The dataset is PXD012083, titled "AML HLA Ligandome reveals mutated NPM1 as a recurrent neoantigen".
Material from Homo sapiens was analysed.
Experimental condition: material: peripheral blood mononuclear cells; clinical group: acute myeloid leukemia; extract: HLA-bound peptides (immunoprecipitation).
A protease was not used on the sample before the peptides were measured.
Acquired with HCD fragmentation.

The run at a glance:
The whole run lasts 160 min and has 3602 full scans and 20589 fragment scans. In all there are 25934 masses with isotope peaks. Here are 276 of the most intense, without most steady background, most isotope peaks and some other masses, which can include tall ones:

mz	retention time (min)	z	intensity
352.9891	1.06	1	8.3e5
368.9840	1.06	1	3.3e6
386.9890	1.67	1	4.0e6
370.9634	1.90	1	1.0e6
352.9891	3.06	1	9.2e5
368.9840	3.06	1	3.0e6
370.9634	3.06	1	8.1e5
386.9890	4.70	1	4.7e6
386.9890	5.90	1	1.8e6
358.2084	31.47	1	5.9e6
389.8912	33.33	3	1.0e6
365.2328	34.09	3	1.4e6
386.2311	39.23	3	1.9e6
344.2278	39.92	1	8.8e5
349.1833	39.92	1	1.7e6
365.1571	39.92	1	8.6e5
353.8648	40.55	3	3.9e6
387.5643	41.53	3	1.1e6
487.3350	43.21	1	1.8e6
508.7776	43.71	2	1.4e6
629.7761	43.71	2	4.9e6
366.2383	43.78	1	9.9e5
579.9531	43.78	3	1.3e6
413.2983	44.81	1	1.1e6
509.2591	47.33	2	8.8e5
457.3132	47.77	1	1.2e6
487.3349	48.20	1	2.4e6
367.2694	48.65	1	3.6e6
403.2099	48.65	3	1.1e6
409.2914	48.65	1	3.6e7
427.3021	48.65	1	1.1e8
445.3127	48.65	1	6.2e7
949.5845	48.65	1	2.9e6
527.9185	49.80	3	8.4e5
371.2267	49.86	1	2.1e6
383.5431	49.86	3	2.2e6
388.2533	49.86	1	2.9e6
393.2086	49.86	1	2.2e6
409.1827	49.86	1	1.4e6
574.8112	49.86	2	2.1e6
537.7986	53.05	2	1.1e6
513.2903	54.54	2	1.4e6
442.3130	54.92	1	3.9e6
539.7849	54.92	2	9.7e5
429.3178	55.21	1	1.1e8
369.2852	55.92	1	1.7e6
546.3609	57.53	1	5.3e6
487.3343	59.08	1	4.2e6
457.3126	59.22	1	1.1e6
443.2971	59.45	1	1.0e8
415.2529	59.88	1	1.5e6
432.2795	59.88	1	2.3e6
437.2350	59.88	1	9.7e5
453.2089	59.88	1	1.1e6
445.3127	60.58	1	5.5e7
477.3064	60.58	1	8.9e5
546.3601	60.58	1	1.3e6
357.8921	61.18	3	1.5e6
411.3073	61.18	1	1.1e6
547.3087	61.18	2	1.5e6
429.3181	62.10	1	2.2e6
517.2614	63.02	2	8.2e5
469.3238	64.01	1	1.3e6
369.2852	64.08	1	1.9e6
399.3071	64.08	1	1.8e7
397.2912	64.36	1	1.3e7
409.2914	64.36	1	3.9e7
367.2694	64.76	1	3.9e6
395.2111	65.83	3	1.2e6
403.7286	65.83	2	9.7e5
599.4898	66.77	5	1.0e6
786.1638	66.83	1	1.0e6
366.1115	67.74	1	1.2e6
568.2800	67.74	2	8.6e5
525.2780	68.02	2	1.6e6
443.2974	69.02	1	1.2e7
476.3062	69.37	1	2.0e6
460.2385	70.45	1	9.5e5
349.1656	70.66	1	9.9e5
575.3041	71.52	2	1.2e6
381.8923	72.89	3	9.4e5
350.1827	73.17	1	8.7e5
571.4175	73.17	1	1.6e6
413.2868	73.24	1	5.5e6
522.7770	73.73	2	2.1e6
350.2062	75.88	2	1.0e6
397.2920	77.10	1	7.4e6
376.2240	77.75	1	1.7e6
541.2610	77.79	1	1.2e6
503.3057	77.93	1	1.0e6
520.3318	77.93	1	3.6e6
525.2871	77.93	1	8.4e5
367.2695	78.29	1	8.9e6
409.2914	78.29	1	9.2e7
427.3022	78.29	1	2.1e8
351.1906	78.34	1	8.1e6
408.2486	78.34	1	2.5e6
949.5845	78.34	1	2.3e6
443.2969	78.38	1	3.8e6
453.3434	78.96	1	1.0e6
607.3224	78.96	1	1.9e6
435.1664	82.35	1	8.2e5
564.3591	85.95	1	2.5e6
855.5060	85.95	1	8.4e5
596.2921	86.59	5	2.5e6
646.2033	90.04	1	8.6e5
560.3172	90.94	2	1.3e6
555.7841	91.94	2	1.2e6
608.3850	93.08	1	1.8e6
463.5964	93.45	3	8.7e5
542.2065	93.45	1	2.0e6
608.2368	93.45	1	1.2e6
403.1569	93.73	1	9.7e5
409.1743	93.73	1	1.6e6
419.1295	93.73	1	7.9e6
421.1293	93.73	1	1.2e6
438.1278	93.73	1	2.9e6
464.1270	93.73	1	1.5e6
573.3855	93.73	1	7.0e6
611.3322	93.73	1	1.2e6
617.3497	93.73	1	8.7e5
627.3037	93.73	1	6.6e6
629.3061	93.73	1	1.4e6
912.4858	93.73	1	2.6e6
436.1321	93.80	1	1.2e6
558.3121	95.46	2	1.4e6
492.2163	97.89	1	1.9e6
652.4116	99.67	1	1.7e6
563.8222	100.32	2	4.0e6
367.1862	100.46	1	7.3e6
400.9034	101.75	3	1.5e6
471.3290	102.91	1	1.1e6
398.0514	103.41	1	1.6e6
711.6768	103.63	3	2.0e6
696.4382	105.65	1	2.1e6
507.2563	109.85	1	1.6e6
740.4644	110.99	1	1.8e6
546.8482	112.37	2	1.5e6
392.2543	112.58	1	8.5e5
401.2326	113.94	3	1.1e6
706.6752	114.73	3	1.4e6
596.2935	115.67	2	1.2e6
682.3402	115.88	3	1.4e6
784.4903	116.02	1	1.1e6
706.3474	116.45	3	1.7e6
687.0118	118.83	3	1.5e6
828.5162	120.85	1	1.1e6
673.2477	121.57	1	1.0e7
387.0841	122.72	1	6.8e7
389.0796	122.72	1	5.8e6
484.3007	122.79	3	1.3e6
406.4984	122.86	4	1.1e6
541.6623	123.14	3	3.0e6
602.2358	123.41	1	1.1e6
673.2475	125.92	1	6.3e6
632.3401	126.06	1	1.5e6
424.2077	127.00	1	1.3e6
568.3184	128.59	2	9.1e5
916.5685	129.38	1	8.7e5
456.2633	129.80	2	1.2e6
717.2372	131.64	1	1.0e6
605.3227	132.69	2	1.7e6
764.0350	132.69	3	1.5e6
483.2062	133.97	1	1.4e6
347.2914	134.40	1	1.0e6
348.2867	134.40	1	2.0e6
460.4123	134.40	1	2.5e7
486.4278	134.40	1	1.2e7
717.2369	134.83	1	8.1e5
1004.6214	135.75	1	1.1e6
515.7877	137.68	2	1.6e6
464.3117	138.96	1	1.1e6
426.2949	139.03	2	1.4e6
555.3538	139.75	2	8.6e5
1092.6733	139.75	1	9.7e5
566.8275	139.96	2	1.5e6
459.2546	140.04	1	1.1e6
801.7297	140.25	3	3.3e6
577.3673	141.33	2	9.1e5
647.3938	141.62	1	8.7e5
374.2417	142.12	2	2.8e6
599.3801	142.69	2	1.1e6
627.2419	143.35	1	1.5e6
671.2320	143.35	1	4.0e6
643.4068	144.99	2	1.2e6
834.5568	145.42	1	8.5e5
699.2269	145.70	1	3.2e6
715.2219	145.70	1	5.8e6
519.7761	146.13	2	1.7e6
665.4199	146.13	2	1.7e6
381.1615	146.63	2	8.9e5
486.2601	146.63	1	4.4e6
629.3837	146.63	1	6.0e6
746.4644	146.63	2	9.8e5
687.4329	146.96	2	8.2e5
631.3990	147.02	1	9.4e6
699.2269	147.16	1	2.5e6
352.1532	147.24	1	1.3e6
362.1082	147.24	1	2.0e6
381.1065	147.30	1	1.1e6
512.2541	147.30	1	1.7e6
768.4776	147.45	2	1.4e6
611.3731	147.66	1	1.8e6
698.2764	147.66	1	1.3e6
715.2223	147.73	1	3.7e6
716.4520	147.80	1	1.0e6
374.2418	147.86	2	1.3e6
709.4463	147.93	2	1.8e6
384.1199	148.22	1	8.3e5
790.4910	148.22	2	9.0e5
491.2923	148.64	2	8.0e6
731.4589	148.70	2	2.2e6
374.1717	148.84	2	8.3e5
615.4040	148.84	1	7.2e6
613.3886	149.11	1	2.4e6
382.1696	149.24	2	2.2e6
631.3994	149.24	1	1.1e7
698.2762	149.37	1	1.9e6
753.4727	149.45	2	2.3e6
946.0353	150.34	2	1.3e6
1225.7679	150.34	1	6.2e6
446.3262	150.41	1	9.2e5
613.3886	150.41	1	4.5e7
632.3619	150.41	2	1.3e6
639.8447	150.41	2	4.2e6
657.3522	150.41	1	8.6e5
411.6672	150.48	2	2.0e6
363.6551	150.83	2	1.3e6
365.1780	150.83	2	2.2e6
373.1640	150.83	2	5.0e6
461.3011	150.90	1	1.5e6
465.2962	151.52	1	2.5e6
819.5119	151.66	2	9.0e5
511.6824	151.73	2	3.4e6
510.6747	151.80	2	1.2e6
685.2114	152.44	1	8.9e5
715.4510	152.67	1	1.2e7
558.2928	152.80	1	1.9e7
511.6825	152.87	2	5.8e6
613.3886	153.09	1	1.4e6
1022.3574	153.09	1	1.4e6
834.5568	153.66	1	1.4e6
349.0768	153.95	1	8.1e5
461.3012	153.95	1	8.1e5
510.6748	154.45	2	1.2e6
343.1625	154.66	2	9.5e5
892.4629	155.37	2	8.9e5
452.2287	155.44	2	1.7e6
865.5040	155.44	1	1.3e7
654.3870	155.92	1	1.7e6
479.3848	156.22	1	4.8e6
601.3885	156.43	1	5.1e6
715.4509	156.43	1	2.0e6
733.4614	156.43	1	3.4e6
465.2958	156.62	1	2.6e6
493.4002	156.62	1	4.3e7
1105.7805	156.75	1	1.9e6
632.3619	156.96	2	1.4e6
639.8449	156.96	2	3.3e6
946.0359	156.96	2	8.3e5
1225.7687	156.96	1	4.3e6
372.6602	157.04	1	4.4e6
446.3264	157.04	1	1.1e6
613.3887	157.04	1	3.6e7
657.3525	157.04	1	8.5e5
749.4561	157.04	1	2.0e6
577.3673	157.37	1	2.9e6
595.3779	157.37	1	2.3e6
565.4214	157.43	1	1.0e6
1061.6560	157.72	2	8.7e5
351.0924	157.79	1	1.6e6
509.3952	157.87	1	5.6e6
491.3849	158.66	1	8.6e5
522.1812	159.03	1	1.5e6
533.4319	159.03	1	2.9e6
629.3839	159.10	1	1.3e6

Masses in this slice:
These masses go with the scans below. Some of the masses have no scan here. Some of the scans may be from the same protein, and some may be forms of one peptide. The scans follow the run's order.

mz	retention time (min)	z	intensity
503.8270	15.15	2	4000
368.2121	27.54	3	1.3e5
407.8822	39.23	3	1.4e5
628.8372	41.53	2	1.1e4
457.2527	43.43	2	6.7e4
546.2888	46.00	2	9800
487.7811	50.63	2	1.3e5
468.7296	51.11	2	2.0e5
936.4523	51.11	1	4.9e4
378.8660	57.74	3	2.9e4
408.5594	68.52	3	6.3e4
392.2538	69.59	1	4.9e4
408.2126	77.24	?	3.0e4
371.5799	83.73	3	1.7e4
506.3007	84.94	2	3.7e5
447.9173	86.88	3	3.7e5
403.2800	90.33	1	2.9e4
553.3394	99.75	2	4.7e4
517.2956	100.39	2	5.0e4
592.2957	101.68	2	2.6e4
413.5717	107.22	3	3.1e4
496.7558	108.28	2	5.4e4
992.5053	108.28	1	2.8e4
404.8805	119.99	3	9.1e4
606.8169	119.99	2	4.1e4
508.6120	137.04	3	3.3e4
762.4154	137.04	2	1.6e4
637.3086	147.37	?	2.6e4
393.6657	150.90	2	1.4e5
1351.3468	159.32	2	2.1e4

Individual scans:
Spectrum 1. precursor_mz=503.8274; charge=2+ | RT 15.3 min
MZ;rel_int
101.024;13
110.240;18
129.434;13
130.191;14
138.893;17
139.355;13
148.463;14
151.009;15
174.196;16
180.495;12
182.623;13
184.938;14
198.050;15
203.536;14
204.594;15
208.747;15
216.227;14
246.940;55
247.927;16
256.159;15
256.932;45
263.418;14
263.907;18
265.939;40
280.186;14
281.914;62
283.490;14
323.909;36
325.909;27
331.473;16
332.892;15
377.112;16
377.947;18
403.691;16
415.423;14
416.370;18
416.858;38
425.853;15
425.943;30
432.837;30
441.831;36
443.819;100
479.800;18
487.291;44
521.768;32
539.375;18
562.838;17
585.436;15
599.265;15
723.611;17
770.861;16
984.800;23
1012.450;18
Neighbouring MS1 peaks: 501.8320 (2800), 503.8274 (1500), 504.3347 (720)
Peptide call: not identified

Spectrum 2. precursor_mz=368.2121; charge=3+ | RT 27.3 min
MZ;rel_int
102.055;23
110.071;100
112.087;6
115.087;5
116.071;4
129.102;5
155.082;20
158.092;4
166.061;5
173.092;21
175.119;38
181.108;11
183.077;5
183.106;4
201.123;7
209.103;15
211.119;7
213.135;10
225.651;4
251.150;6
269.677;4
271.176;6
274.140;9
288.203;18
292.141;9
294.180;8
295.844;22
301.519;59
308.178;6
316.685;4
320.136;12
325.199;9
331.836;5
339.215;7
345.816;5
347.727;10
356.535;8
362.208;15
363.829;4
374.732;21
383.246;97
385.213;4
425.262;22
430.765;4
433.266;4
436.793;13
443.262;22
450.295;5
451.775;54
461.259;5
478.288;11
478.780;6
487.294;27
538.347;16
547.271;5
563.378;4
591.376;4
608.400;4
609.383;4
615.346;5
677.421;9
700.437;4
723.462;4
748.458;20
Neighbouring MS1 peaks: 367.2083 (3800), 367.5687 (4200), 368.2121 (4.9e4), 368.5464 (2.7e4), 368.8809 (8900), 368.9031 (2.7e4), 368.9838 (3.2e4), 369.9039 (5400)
Peptide call: EAHARIHLR [very high, 99%]
Protein: DNA replication licensing factor MCM2 (MCM2, P49736)
Fragment matches: immonium H = 110.071 | y6 2+ = 383.246 | y7 3+ = 301.519 | y7 2+ = 451.775 | y1 = 175.119 | y8 2+ = 487.294 | a1 = 102.055 | y3 = 425.262 | y7-NH3 2+ = 443.262 | y6-NH3 2+ = 374.732 | a2 = 173.092 | y6-NH3 = 748.458 | y2 = 288.203 | y4 = 538.347 | parent-H2O 3+ = 362.208 | int AH = 209.103 | b3-H2O = 320.136 | int AH-CO = 181.108 | int HARI = 478.288 | y3 2+ = 213.135 | y5 2+ = 347.727 | y5-NH3 = 677.421 | b5-H2O 2+ = 274.140 | y8 3+ = 325.199 | y5-NH3 2+ = 339.215 | immonium R-NH3 = 112.087 | y8-NH3 2+ = 478.780 | int IH = 251.150 | y2-NH3 = 271.176 | b5-H2O = 547.271 | b2-H2O = 183.077 | y1-NH3 = 158.092 | y4 2+ = 269.677

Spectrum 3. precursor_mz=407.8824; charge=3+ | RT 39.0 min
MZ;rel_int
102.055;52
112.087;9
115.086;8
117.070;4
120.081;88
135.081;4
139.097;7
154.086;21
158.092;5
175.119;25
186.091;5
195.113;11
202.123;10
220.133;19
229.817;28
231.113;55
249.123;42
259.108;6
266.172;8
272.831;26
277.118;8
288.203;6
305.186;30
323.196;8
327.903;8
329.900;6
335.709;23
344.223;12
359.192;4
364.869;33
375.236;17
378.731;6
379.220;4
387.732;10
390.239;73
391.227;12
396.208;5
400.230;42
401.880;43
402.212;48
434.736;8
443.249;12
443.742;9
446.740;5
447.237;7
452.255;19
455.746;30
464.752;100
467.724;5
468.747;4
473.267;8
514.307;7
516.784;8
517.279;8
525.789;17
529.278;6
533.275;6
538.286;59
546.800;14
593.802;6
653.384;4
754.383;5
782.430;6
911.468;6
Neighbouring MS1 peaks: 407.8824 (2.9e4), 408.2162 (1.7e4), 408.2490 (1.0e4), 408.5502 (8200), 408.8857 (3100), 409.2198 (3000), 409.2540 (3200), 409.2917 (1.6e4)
Peptide call: EFEERRSLR [very high, 99%]
Protein: U3 small nucleolar RNA-associated protein 14 homolog A (UTP14A, Q9BVJ6)
Fragment matches: y7-NH3 2+ = 464.752 | immonium F = 120.081 | y8-NH3 2+ = 538.286 | a1 = 102.055 | parent-NH3 3+ = 402.212 | parent-H2O 3+ = 401.880 | y6-NH3 2+ = 400.230 | a2 = 249.123 | y8 3+ = 364.869 | y6 3+ = 272.831 | y1 = 175.119 | y5-NH3 2+ = 335.709 | y3 = 375.236 | y8 2+ = 546.800 | y5 2+ = 344.223 | immonium R-NH3 = 112.087 | y4 2+ = 266.172 | y7 2+ = 473.267 | b2 = 277.118 | y4-NH3 = 514.307 | y2 = 288.203 | b2-H2O = 259.108 | y1-NH3 = 158.092 | b7 2+ = 467.724

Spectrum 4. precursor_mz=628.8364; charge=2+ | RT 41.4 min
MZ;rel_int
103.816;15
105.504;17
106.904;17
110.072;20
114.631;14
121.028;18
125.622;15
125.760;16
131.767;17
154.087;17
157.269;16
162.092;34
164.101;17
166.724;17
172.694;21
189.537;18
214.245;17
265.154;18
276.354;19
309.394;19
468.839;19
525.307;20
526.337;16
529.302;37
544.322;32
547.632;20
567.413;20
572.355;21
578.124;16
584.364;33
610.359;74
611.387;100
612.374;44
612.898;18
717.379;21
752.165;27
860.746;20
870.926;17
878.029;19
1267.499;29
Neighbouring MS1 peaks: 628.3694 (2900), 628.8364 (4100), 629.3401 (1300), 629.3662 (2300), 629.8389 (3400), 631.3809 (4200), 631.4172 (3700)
Peptide call: unassigned

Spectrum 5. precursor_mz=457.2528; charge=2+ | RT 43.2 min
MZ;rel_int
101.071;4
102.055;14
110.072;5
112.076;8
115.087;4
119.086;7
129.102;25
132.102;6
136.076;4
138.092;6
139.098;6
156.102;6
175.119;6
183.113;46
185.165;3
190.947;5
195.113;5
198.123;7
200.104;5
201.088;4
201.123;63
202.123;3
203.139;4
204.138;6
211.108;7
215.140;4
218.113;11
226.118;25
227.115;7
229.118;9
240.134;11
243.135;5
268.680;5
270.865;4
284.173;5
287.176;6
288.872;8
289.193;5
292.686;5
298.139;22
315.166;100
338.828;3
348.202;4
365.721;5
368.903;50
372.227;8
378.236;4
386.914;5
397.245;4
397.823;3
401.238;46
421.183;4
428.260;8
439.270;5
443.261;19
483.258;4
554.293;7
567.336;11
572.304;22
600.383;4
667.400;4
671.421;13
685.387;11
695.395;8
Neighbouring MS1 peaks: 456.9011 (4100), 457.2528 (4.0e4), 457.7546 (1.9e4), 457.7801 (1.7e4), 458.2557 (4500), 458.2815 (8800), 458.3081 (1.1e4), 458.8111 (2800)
Peptide call: EVIEKPQA [high, 95%]
Protein: ATP synthase peripheral stalk subunit F6, mitochondrial (ATP5PF, P18859)
Fragment matches: y3 = 315.166 | a2 = 201.123 | y5 = 572.304 | y3-NH3 = 298.139 | y4 = 443.261 | a1 = 102.055 | y6 = 685.387 | y2 = 218.113 | b2 = 229.118 | b2-H2O = 211.108 | y5-H2O = 554.293 | y2-H2O = 200.104 | y2-NH3 = 201.088 | immonium Q = 101.071 | int EKPQ = 483.258

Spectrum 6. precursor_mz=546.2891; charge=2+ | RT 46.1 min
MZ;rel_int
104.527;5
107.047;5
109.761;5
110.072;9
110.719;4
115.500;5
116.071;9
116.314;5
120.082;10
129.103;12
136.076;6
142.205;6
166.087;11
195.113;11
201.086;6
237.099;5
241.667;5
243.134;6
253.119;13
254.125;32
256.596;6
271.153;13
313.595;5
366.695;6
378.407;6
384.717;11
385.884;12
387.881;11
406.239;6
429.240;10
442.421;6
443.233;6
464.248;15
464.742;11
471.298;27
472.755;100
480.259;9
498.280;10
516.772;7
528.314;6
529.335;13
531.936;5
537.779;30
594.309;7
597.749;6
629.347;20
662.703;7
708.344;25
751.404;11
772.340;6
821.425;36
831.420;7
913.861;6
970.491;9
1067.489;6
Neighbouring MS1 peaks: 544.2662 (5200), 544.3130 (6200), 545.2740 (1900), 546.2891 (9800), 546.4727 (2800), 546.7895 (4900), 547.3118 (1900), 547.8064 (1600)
Peptide call: NRLNNRASF [very high, 99%]
Protein: Mitochondrial disaggregase (CLPB, Q9H078)
Fragment matches: y7 = 821.425 | b2-NH3 = 254.125 | parent-NH3 2+ = 537.779 | y6 = 708.344 | y2 = 253.119 | b2 = 271.153 | b6 2+ = 384.717 | b6-NH3 = 751.404 | y1 = 166.087 | immonium F = 120.082 | b4 = 498.280 | y4 = 480.259 | y5 = 594.309

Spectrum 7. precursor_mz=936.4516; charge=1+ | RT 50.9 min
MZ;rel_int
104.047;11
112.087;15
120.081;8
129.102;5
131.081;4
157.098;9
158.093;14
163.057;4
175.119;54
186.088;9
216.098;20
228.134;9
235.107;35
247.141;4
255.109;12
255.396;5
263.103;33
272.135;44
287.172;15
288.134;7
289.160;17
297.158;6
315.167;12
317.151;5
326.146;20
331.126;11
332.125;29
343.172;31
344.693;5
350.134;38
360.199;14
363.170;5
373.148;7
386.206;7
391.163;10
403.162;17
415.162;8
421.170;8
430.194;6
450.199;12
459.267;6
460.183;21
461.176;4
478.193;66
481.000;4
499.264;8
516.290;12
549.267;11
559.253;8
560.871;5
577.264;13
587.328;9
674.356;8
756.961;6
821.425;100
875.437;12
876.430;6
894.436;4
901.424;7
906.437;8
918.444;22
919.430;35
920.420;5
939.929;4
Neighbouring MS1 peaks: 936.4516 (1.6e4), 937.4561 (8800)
Peptide call: DFSAGVANR [very high, 99%]
Protein: Glutamine synthetase (GLUL, P15104)
Fragment matches: y8 = 821.425 | b5 = 478.193 | y1 = 175.119 | b3 = 350.134 | parent-NH3 = 919.430 | a2 = 235.107 | b2 = 263.103 | parent-H2O = 918.444 | b5-H2O = 460.183 | int SAG = 216.098 | b4-H2O = 403.162 | y2 = 289.160 | immonium R-NH3 = 112.087 | int AN-CO = 158.093 | y3 = 360.199 | b6 = 577.264 | a5 = 450.199 | int SAGV = 315.167 | y5 = 516.290 | a6 = 549.267 | int GV = 157.098 | int AGV = 228.134 | y6 = 587.328 | int AN = 186.088 | b4 = 421.170 | y5-NH3 = 499.264 | immonium F = 120.081 | y7 = 674.356 | b6-H2O = 559.253 | y4 = 459.267 | int GV-CO = 129.102

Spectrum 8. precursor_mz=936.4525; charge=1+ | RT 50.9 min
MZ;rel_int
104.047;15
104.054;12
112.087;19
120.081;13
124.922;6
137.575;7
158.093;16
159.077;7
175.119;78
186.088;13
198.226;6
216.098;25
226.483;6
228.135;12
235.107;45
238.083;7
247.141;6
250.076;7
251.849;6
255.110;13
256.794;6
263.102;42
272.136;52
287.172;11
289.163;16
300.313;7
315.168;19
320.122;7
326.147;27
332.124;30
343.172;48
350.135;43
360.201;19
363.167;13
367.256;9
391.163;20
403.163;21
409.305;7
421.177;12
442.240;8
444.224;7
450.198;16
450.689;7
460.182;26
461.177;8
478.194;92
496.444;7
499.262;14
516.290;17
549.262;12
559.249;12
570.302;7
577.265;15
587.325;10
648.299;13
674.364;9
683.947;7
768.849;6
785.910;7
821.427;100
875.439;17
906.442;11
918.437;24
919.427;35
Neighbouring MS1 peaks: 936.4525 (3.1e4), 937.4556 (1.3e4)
The same precursor as scan 7 and at about the same time. The peaks in common include scan 7's b6, y1, y2, y3, y5, y6, y7 and y8.
Peptide call: DFSAGVANR [very high, 99%]
Protein: Glutamine synthetase (GLUL, P15104)
Fragment matches: y8 = 821.427 | b5 = 478.194 | y1 = 175.119 | a2 = 235.107 | b3 = 350.135 | b2 = 263.102 | parent-NH3 = 919.427 | b5-H2O = 460.182 | int SAG = 216.098 | parent-H2O = 918.437 | b4-H2O = 403.163 | int SAGV = 315.168 | immonium R-NH3 = 112.087 | y3 = 360.201 | y5 = 516.290 | y2 = 289.163 | a5 = 450.198 | int AN-CO = 158.093 | b6 = 577.265 | y5-NH3 = 499.262 | int AN = 186.088 | int FSAG = 363.167 | b7 = 648.299 | immonium F = 120.081 | b4 = 421.177 | int AGV = 228.135 | b6-H2O = 559.249 | y6 = 587.325 | y7 = 674.364 | y4-NH3 = 442.240 | y6-NH3 = 570.302 | int SA = 159.077

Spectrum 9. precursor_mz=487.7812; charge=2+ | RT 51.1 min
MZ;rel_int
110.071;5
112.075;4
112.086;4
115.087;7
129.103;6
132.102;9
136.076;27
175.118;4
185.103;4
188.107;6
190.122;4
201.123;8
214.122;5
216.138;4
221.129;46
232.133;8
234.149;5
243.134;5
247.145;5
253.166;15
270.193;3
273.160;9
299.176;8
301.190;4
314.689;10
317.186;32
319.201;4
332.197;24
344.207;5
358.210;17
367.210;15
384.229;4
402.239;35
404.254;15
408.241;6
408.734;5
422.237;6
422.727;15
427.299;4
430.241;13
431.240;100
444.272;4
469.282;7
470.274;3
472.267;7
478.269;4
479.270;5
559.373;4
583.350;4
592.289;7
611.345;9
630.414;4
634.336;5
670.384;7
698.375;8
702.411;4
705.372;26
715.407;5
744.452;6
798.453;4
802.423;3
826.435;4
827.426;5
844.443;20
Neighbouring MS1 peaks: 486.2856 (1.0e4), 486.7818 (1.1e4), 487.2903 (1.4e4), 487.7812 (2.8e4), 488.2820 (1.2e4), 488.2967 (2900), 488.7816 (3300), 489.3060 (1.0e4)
Peptide call: IRAMRSQL [very high, 99%]
Protein: Spectrin alpha chain, non-erythrocytic 1 (SPTAN1, Q13813)
Fragment matches: y7 2+ = 431.240 | y6 = 705.372 | y7-NH3 = 844.443 | b6 2+ = 358.210 | b2-NH3 = 253.166 | y7-NH3 2+ = 422.727 | b5 2+ = 314.689 | b5-NH3 = 611.345 | y1 = 132.102 | b6-NH3 = 698.375 | b4 = 472.267 | b7 2+ = 422.237 | y2-NH3 = 243.134 | b6 = 715.407 | parent-NH3 2+ = 479.270 | y5 = 634.336 | a4 = 444.272 | immonium R-NH3 = 112.086 | b7-NH3 = 826.435 | b2 = 270.193

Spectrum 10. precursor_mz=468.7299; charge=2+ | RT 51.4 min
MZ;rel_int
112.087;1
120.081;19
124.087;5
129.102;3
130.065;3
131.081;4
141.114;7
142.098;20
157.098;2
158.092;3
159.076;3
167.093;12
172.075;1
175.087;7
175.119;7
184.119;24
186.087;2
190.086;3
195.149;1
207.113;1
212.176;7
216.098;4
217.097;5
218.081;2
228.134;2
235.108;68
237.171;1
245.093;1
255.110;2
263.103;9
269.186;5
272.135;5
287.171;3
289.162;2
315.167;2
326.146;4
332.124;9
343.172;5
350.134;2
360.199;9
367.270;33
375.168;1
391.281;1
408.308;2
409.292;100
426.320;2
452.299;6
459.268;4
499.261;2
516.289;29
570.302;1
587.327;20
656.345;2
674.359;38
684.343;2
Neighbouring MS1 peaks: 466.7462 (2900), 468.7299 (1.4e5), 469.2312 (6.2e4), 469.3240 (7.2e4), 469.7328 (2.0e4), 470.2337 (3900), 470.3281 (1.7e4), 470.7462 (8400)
The same neutral mass as scan 8, at another charge. Shared peaks include scan 8's b2, b3, y1, y2, y3, y5, y6 and y7.
Peptide call: DFSAGVANR [very high, 99%]
Protein: Glutamine synthetase (GLUL, P15104)
Fragment matches: a2 = 235.108 | y7 = 674.359 | y5 = 516.289 | y6 = 587.327 | immonium F = 120.081 | b3-H2O = 332.124 | y3 = 360.199 | b2 = 263.103 | y1 = 175.119 | y2-NH3 = 272.135 | y3-NH3 = 343.172 | int SA-CO = 131.081 | y4 = 459.268 | int SAG = 216.098 | y1-NH3 = 158.092 | int GV-CO = 129.102 | int SA = 159.076 | int AGV = 228.134 | y5-NH3 = 499.261 | b3 = 350.134 | y2 = 289.162 | y7-H2O = 656.345 | int SAGV = 315.167 | int GV = 157.098 | int AN = 186.087 | b2-H2O = 245.093 | immonium R-NH3 = 112.087 | y6-NH3 = 570.302

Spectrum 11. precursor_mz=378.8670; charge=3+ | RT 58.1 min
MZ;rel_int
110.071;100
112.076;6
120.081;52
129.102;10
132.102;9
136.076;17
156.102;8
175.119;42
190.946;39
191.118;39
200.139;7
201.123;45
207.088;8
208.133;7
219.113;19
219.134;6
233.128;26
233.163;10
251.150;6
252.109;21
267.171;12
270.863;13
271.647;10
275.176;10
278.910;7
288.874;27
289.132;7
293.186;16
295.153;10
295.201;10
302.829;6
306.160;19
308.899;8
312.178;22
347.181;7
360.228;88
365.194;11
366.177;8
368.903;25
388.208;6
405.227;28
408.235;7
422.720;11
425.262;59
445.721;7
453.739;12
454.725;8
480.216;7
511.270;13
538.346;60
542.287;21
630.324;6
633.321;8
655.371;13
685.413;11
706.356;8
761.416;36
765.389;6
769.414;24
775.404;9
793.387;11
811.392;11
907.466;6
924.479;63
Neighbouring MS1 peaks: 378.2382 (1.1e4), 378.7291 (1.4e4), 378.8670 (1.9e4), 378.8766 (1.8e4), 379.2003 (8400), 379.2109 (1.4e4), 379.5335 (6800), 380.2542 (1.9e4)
Peptide call: DIHNIHVMR [very high, 99%]
Protein: Myotubularin (MTM1, Q13496) (or a close relative)
Fragment matches: immonium H = 110.071 | a2 = 201.123 | y1 = 175.119 | y3 = 405.227 | y6 = 769.414 | y4 = 542.287 | y2 = 306.160 | y5 = 655.371 | y7 2+ = 453.739 | int IHN = 365.194 | y4 2+ = 271.647 | b3 = 366.177 | y2-NH3 = 289.132 | b4 = 480.216 | y7 3+ = 302.829

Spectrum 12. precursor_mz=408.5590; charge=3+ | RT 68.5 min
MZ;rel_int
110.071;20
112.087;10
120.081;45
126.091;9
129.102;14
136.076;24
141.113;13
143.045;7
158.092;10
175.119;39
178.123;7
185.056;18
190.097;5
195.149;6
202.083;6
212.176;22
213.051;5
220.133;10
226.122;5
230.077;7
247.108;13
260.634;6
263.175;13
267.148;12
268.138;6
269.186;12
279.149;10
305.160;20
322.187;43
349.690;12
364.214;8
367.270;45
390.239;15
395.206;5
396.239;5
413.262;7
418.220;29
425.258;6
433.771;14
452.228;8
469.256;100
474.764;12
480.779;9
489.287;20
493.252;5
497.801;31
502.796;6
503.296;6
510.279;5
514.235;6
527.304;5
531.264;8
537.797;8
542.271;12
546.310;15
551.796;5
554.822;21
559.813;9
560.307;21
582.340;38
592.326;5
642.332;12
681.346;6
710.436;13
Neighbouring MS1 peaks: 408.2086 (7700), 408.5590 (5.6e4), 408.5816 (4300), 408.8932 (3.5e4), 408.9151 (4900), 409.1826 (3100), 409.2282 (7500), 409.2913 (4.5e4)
Peptide call: DNQRKLFFR [very high, 99%]
Protein: Tensin-3 (TNS3, Q68CZ2) (or a close relative)
Fragment matches: y3 = 469.256 | immonium F = 120.081 | y2 = 322.187 | y1 = 175.119 | y4 = 582.340 | y7 2+ = 497.801 | y8 2+ = 554.822 | y7-NH3 2+ = 489.287 | y2-NH3 = 305.160 | y8-NH3 2+ = 546.310 | y6 2+ = 433.771 | y5 = 710.436 | b5 = 642.332 | immonium R-NH3 = 112.087 | y1-NH3 = 158.092 | y3-NH3 = 452.228 | int QRK = 413.262 | b2 = 230.077 | a2 = 202.083 | b4 = 514.235 | y6-NH3 2+ = 425.258 | int NQRK = 527.304 | b2-NH3 = 213.051

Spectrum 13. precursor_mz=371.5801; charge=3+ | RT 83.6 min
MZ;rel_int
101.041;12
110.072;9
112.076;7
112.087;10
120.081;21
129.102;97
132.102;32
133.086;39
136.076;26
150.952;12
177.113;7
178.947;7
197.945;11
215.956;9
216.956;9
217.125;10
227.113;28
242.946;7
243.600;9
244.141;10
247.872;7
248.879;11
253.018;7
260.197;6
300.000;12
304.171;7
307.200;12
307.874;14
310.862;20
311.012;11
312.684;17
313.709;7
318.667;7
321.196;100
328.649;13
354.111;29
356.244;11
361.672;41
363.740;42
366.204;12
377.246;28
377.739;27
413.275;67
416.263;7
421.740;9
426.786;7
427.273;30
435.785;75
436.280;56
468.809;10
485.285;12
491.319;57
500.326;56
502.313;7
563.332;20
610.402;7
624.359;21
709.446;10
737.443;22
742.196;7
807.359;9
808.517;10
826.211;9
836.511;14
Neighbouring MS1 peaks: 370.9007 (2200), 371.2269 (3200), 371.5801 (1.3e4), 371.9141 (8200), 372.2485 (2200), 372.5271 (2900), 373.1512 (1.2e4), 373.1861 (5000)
Peptide call: SRLQRLVKL [very high, 99%]
Protein: INO80 complex subunit D (INO80D, Q53TQ3)
Fragment matches: b5 2+ = 321.196 | b8 2+ = 491.319 | y1 = 132.102 | b7 2+ = 427.273 | b2-NH3 = 227.113 | b6 2+ = 377.739 | b6-NH3 = 737.443 | b5-NH3 = 624.359 | b5-NH3 2+ = 312.684 | b7-NH3 = 836.511 | b4 = 485.285 | b2 = 244.141 | immonium R-NH3 = 112.087 | y7-NH3 2+ = 426.786 | y2 = 260.197

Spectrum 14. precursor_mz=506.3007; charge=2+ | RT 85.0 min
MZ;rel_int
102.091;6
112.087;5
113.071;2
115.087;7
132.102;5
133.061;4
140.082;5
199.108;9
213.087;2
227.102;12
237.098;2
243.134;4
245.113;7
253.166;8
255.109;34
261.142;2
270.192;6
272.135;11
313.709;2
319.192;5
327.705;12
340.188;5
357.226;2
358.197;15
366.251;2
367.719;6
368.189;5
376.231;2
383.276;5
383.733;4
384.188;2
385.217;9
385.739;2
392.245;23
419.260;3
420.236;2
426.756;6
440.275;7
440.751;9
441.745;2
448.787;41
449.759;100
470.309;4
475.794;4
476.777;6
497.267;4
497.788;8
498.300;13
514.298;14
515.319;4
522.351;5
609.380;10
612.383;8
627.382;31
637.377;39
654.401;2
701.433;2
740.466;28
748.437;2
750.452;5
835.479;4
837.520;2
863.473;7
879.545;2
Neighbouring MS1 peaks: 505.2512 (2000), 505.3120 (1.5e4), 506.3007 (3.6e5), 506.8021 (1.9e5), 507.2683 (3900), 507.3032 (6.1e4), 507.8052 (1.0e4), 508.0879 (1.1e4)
Peptide call: DRILRPEL [very high, 99%]
Protein: Sorting nexin-14 (SNX14, Q9Y5W7)
Fragment matches: y7 2+ = 448.787 | b5-NH3 = 637.377 | b2-NH3 = 255.109 | y5 = 627.382 | y6 = 740.466 | y3 = 358.197 | y4 = 514.298 | b4 = 498.300 | int PE = 227.102 | b5 2+ = 327.705 | b2 = 272.135 | b3 = 385.217 | b7 2+ = 440.751 | int PE-CO = 199.108 | parent-NH3 2+ = 497.788 | y7-NH3 2+ = 440.275 | b7-NH3 = 863.473 | int RI = 270.192 | b6-NH3 2+ = 367.719 | b5-NH3 2+ = 319.192 | y1 = 132.102 | immonium R-NH3 = 112.087 | int RIL = 383.276 | y3-H2O = 340.188 | b3-NH3 = 368.189 | a4 = 470.309 | y4-NH3 = 497.267 | y2-H2O = 243.134 | a3 = 357.226 | b6 2+ = 376.231 | y2 = 261.142 | y7-NH3 = 879.545 | b5 = 654.401

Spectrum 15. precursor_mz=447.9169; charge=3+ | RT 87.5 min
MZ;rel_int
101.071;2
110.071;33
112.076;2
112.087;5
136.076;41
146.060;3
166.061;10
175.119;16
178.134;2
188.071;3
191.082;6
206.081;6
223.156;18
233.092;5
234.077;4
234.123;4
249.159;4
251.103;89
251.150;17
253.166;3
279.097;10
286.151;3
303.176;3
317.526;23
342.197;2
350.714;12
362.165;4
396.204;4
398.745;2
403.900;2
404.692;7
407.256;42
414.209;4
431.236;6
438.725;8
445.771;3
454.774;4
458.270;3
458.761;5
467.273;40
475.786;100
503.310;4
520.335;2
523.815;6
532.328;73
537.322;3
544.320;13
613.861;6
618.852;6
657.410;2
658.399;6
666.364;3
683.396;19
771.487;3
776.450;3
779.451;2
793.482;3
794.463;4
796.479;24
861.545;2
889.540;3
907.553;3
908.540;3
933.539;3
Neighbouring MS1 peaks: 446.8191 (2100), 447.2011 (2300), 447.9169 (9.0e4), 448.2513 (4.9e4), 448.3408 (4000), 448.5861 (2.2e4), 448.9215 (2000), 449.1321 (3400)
Peptide call: DYIHIRIQQR [very high, 99%]
Protein: Eukaryotic translation initiation factor 1 (EIF1, P41567) (or a close relative)
Fragment matches: y7 2+ = 475.786 | a2 = 251.103 | y8 2+ = 532.328 | y6 2+ = 407.256 | immonium Y = 136.076 | y7-NH3 2+ = 467.273 | immonium H = 110.071 | y6-NH3 = 796.479 | y7 3+ = 317.526 | y5-NH3 = 683.396 | int IH-CO = 223.156 | int IH = 251.150 | y1 = 175.119 | y4 = 544.320 | y5 2+ = 350.714 | b2 = 279.097 | y3 = 431.236 | y8-NH3 2+ = 523.815 | y9 2+ = 613.861 | immonium R-NH3 = 112.087 | y3-NH3 = 414.209 | y7-NH3 = 933.539 | y2 = 303.176 | y2-NH3 = 286.151 | int IHIR = 520.335 | y5-NH3 2+ = 342.197 | y6-NH3 2+ = 398.745 | immonium Q = 101.071

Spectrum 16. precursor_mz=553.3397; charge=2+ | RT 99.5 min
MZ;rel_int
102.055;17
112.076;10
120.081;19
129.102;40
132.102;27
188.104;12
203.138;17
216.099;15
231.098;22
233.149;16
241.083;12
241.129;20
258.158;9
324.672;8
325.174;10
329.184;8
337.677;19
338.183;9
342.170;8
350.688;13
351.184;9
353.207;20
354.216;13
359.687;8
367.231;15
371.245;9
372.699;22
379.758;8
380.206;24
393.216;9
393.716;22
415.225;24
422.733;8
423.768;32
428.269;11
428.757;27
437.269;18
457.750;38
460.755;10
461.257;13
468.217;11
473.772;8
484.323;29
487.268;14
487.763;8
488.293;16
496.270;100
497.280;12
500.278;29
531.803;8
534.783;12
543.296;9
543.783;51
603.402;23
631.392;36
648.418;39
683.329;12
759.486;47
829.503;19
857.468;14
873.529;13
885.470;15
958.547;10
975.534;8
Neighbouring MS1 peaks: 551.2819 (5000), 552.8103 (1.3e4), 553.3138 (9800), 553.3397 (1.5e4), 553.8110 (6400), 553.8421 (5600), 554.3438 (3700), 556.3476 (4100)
Peptide call: TRILFKNTL [very high, 99%]
Protein: Sorting nexin-14 (SNX14, Q9Y5W7)
Fragment matches: b6 = 759.486 | b5 = 631.392 | b4 = 484.323 | y1 = 132.102 | b7-NH3 2+ = 428.757 | b2-NH3 = 241.129 | immonium F = 120.081 | b7 2+ = 437.269 | y2 = 233.149 | b3-NH3 = 354.216 | b7 = 873.529 | b7-H2O 2+ = 428.269 | b2 = 258.158 | b3 = 371.245 | y3-H2O = 329.184

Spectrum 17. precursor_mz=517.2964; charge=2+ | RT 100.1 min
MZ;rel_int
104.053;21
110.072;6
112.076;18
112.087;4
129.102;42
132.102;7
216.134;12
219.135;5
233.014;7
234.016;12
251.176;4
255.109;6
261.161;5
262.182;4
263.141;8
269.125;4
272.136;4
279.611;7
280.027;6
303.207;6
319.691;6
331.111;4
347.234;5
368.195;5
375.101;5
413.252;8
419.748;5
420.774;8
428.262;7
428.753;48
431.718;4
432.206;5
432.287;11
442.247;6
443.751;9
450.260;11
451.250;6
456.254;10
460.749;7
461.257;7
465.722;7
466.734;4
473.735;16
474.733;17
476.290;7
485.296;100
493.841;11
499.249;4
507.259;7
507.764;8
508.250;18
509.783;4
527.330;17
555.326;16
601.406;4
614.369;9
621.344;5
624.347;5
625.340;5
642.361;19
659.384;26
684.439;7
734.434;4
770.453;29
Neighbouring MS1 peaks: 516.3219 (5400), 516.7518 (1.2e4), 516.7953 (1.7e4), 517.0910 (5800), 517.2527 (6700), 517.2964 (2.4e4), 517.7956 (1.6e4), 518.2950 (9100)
Peptide call: unknown

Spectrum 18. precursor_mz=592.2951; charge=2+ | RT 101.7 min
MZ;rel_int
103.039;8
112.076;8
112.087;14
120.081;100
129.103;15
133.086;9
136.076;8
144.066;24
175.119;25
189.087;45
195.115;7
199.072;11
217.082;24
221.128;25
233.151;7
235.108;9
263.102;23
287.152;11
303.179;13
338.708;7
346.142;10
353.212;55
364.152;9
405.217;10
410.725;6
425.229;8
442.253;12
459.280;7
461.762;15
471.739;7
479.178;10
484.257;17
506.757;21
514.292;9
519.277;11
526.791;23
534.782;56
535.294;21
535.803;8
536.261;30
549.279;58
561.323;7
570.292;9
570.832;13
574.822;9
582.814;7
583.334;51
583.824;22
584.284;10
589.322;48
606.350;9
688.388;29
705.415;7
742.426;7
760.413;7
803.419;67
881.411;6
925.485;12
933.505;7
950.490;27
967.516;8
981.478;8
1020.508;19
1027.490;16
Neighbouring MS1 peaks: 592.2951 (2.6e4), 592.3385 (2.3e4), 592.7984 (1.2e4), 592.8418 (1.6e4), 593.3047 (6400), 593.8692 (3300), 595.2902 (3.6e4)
Peptide call: DTFDVFRQR [very high, 99%]
Protein: SURP and G-patch domain-containing protein 2 (SUGP2, Q8IX01)
Fragment matches: immonium F = 120.081 | y6-NH3 = 803.419 | y8 2+ = 534.782 | y5 2+ = 353.212 | y4-NH3 = 589.322 | a2 = 189.087 | y5-NH3 = 688.388 | y7-NH3 = 950.490 | y1 = 175.119 | b2 = 217.082 | int FD = 263.102 | y7 2+ = 484.257 | immonium R-NH3 = 112.087 | y2 = 303.179 | y3-NH3 = 442.253 | b2-H2O = 199.072 | b4 = 479.178 | b3-H2O = 346.142 | int FD-CO = 235.108 | y4 = 606.350 | b3 = 364.152 | y7 = 967.516 | y3 = 459.280 | y5 = 705.415 | y6 2+ = 410.725 | b7 = 881.411

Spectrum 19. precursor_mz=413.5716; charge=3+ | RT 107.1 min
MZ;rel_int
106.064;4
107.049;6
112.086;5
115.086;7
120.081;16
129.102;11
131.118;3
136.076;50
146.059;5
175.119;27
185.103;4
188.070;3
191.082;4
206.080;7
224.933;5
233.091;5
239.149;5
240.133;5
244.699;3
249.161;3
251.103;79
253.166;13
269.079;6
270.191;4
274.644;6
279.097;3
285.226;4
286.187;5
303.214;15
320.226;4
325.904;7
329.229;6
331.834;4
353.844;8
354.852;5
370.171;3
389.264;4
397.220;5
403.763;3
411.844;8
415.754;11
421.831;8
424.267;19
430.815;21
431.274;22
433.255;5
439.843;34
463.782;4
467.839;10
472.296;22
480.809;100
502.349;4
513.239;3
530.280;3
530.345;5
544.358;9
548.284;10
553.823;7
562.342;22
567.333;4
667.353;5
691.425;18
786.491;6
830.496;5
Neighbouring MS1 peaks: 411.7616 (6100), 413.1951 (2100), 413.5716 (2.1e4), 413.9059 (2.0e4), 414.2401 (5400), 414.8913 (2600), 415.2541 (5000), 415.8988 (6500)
Peptide call: DYLRFLQKR [very high, 99%]
Protein: Beta-galactosidase (GLB1, P16278)
Fragment matches: y7 2+ = 480.809 | a2 = 251.103 | immonium Y = 136.076 | y1 = 175.119 | y7-NH3 2+ = 472.296 | y3 = 431.274 | y8 2+ = 562.342 | y6 2+ = 424.267 | y5 = 691.425 | immonium F = 120.081 | y2 = 303.214 | y6-NH3 2+ = 415.754 | b4 = 548.284 | y4 = 544.358 | y8-NH3 2+ = 553.823 | b4 2+ = 274.644 | y6-NH3 = 830.496 | y2-NH3 = 286.187 | int YLR = 433.255 | immonium R-NH3 = 112.086 | int LRFL = 530.345 | int LR = 270.191 | b2 = 279.097

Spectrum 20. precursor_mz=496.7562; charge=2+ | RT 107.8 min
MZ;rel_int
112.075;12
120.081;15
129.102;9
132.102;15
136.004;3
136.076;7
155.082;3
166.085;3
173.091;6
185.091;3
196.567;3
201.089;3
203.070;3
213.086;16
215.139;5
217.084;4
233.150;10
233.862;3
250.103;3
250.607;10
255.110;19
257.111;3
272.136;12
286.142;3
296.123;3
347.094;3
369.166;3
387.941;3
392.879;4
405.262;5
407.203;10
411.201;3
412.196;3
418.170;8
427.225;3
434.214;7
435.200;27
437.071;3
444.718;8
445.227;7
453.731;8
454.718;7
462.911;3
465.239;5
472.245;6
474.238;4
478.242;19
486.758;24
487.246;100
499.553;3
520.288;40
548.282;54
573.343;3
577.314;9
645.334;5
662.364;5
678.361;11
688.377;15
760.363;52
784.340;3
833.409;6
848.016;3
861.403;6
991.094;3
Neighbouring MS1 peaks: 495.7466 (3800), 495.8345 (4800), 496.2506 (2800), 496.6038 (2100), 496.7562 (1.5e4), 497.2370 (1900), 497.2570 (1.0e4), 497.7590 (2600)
Peptide call: DRYLPDTL [very high, 99%]
Protein: Catechol O-methyltransferase (COMT, P21964)
Fragment matches: b4 = 548.282 | b6 = 760.363 | a4 = 520.288 | b3 = 435.200 | b2-NH3 = 255.110 | y1 = 132.102 | b2 = 272.136 | y2 = 233.150 | a3 = 407.203 | b3-NH3 = 418.170 | y4 = 445.227 | immonium Y = 136.076 | b7 = 861.403 | y2-H2O = 215.139 | b5 = 645.334 | y4-H2O = 427.225

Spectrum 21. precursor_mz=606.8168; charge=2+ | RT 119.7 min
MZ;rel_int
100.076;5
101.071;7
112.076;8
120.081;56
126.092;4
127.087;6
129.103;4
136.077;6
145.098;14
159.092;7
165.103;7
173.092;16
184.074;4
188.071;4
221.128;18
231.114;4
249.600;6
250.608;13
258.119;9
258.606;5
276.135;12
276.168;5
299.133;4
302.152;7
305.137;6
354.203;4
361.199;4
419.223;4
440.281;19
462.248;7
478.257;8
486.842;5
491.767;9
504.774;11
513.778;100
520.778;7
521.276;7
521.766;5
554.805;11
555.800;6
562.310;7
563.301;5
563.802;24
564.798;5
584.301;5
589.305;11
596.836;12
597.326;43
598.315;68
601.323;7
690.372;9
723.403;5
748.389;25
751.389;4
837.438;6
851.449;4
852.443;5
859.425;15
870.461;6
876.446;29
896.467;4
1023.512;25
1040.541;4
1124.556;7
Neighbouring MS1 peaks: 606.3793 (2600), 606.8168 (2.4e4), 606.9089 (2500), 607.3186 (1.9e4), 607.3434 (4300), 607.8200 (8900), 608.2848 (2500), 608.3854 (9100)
Peptide call: ATFQFRTRW [very high, 98%]
Protein: GPI-anchor transamidase component PIGT (PIGT, Q969N2)
Fragment matches: parent-NH3 2+ = 598.315 | immonium F = 120.081 | y6-NH3 = 876.446 | y5-NH3 = 748.389 | y7-NH3 = 1023.512 | b2 = 173.092 | a2 = 145.098 | b8 2+ = 504.774 | y8-NH3 = 1124.556 | y7 2+ isotope = 521.276 | y7 2+ = 520.778 | immonium W = 159.092 | b3-H2O = 302.152 | y3 = 462.248 | immonium Q = 101.071 | y4-NH3 = 601.323 | b7 = 852.443 | y2 = 361.199 | y7 = 1040.541 | b6 = 751.389

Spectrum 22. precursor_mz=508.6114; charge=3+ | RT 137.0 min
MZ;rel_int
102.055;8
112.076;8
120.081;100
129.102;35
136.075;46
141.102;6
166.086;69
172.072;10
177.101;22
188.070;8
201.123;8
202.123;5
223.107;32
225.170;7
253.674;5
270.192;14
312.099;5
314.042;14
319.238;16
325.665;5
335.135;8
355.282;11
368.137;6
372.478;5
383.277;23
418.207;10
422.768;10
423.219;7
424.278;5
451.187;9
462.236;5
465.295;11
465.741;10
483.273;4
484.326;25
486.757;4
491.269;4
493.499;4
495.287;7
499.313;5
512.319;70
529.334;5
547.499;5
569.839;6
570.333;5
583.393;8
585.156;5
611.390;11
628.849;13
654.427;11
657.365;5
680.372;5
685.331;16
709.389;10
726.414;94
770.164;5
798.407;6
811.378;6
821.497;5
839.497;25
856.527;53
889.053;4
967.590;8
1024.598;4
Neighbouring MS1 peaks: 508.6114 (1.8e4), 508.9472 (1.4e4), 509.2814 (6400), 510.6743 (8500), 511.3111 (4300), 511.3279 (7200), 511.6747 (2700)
Peptide call: RLLEVDLKNGYGF [very high, 99%]
Protein: Serine/arginine-rich splicing factor 6 (SRSF6, Q13247)
Fragment matches: immonium F = 120.081 | b6 = 726.414 | b4 = 512.319 | y1 = 166.086 | immonium Y = 136.075 | y2 = 223.107 | b7 = 839.497 | a4 = 484.326 | b3 = 383.277 | y6 = 685.331 | b2 = 270.192 | b5 = 611.390 | a3 = 355.282 | int NG = 172.072 | b6-NH3 = 709.389 | int NGY = 335.135 | a5 = 583.393 | b8 = 967.590 | immonium E = 102.055 | b4-NH3 = 495.287 | y7 = 798.407

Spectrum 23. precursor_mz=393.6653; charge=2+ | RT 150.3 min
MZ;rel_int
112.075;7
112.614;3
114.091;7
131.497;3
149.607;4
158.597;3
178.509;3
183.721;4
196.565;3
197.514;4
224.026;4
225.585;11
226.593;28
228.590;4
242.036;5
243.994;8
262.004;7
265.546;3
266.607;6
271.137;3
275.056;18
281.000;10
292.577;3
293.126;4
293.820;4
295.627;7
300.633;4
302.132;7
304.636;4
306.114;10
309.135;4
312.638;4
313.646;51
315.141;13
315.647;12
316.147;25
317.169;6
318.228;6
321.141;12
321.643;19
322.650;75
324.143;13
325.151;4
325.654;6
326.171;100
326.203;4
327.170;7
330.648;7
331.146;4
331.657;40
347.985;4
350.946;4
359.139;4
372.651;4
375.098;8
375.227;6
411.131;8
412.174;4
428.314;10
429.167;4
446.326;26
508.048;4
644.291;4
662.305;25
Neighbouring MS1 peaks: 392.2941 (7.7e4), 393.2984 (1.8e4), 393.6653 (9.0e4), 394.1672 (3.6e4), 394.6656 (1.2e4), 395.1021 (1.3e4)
Peptide call: no peptide assigned

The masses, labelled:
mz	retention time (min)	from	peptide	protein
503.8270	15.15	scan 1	unknown	-
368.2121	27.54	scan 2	EAHARIHLR	MCM2
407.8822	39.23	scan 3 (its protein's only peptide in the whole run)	EFEERRSLR	UTP14A (rests on one peptide)
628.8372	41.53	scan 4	unknown	-
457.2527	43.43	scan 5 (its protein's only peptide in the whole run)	EVIEKPQA	ATP5PF (rests on one peptide)
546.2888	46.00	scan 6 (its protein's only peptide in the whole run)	NRLNNRASF	CLPB (rests on one peptide)
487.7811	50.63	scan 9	IRAMRSQL	SPTAN1
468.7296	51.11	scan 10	DFSAGVANR	GLUL
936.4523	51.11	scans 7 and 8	DFSAGVANR	GLUL
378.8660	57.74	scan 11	DIHNIHVMR	MTM1 (or a close relative)
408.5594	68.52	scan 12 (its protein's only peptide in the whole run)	DNQRKLFFR	TNS3 (or a close relative) (rests on one peptide)
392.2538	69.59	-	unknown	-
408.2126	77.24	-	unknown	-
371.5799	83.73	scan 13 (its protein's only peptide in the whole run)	SRLQRLVKL	INO80D (rests on one peptide)
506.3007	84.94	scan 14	DRILRPEL	SNX14
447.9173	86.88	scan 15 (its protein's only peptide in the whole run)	DYIHIRIQQR	EIF1 (or a close relative) (rests on one peptide)
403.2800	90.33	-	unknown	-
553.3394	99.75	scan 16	TRILFKNTL	SNX14
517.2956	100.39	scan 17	unknown	-
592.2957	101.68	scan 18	DTFDVFRQR	SUGP2
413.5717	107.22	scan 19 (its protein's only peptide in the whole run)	DYLRFLQKR	GLB1 (rests on one peptide)
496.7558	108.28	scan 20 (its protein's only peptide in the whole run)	DRYLPDTL	COMT (rests on one peptide)
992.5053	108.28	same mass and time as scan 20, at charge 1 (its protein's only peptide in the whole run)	DRYLPDTL	COMT (rests on one peptide)
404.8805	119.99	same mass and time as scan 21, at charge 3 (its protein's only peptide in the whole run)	ATFQFRTRW	PIGT (rests on one peptide)
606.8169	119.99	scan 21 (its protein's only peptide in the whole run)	ATFQFRTRW	PIGT (rests on one peptide)
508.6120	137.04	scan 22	RLLEVDLKNGYGF	SRSF6
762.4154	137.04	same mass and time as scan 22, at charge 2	RLLEVDLKNGYGF	SRSF6
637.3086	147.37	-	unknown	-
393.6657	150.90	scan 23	unknown	-
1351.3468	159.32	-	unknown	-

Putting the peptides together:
- Scans 14 and 16: 2 peptides of Sorting nexin-14 (SNX14, Q9Y5W7). These scans cover residues 374-381 and 815-823 of its 946 residues.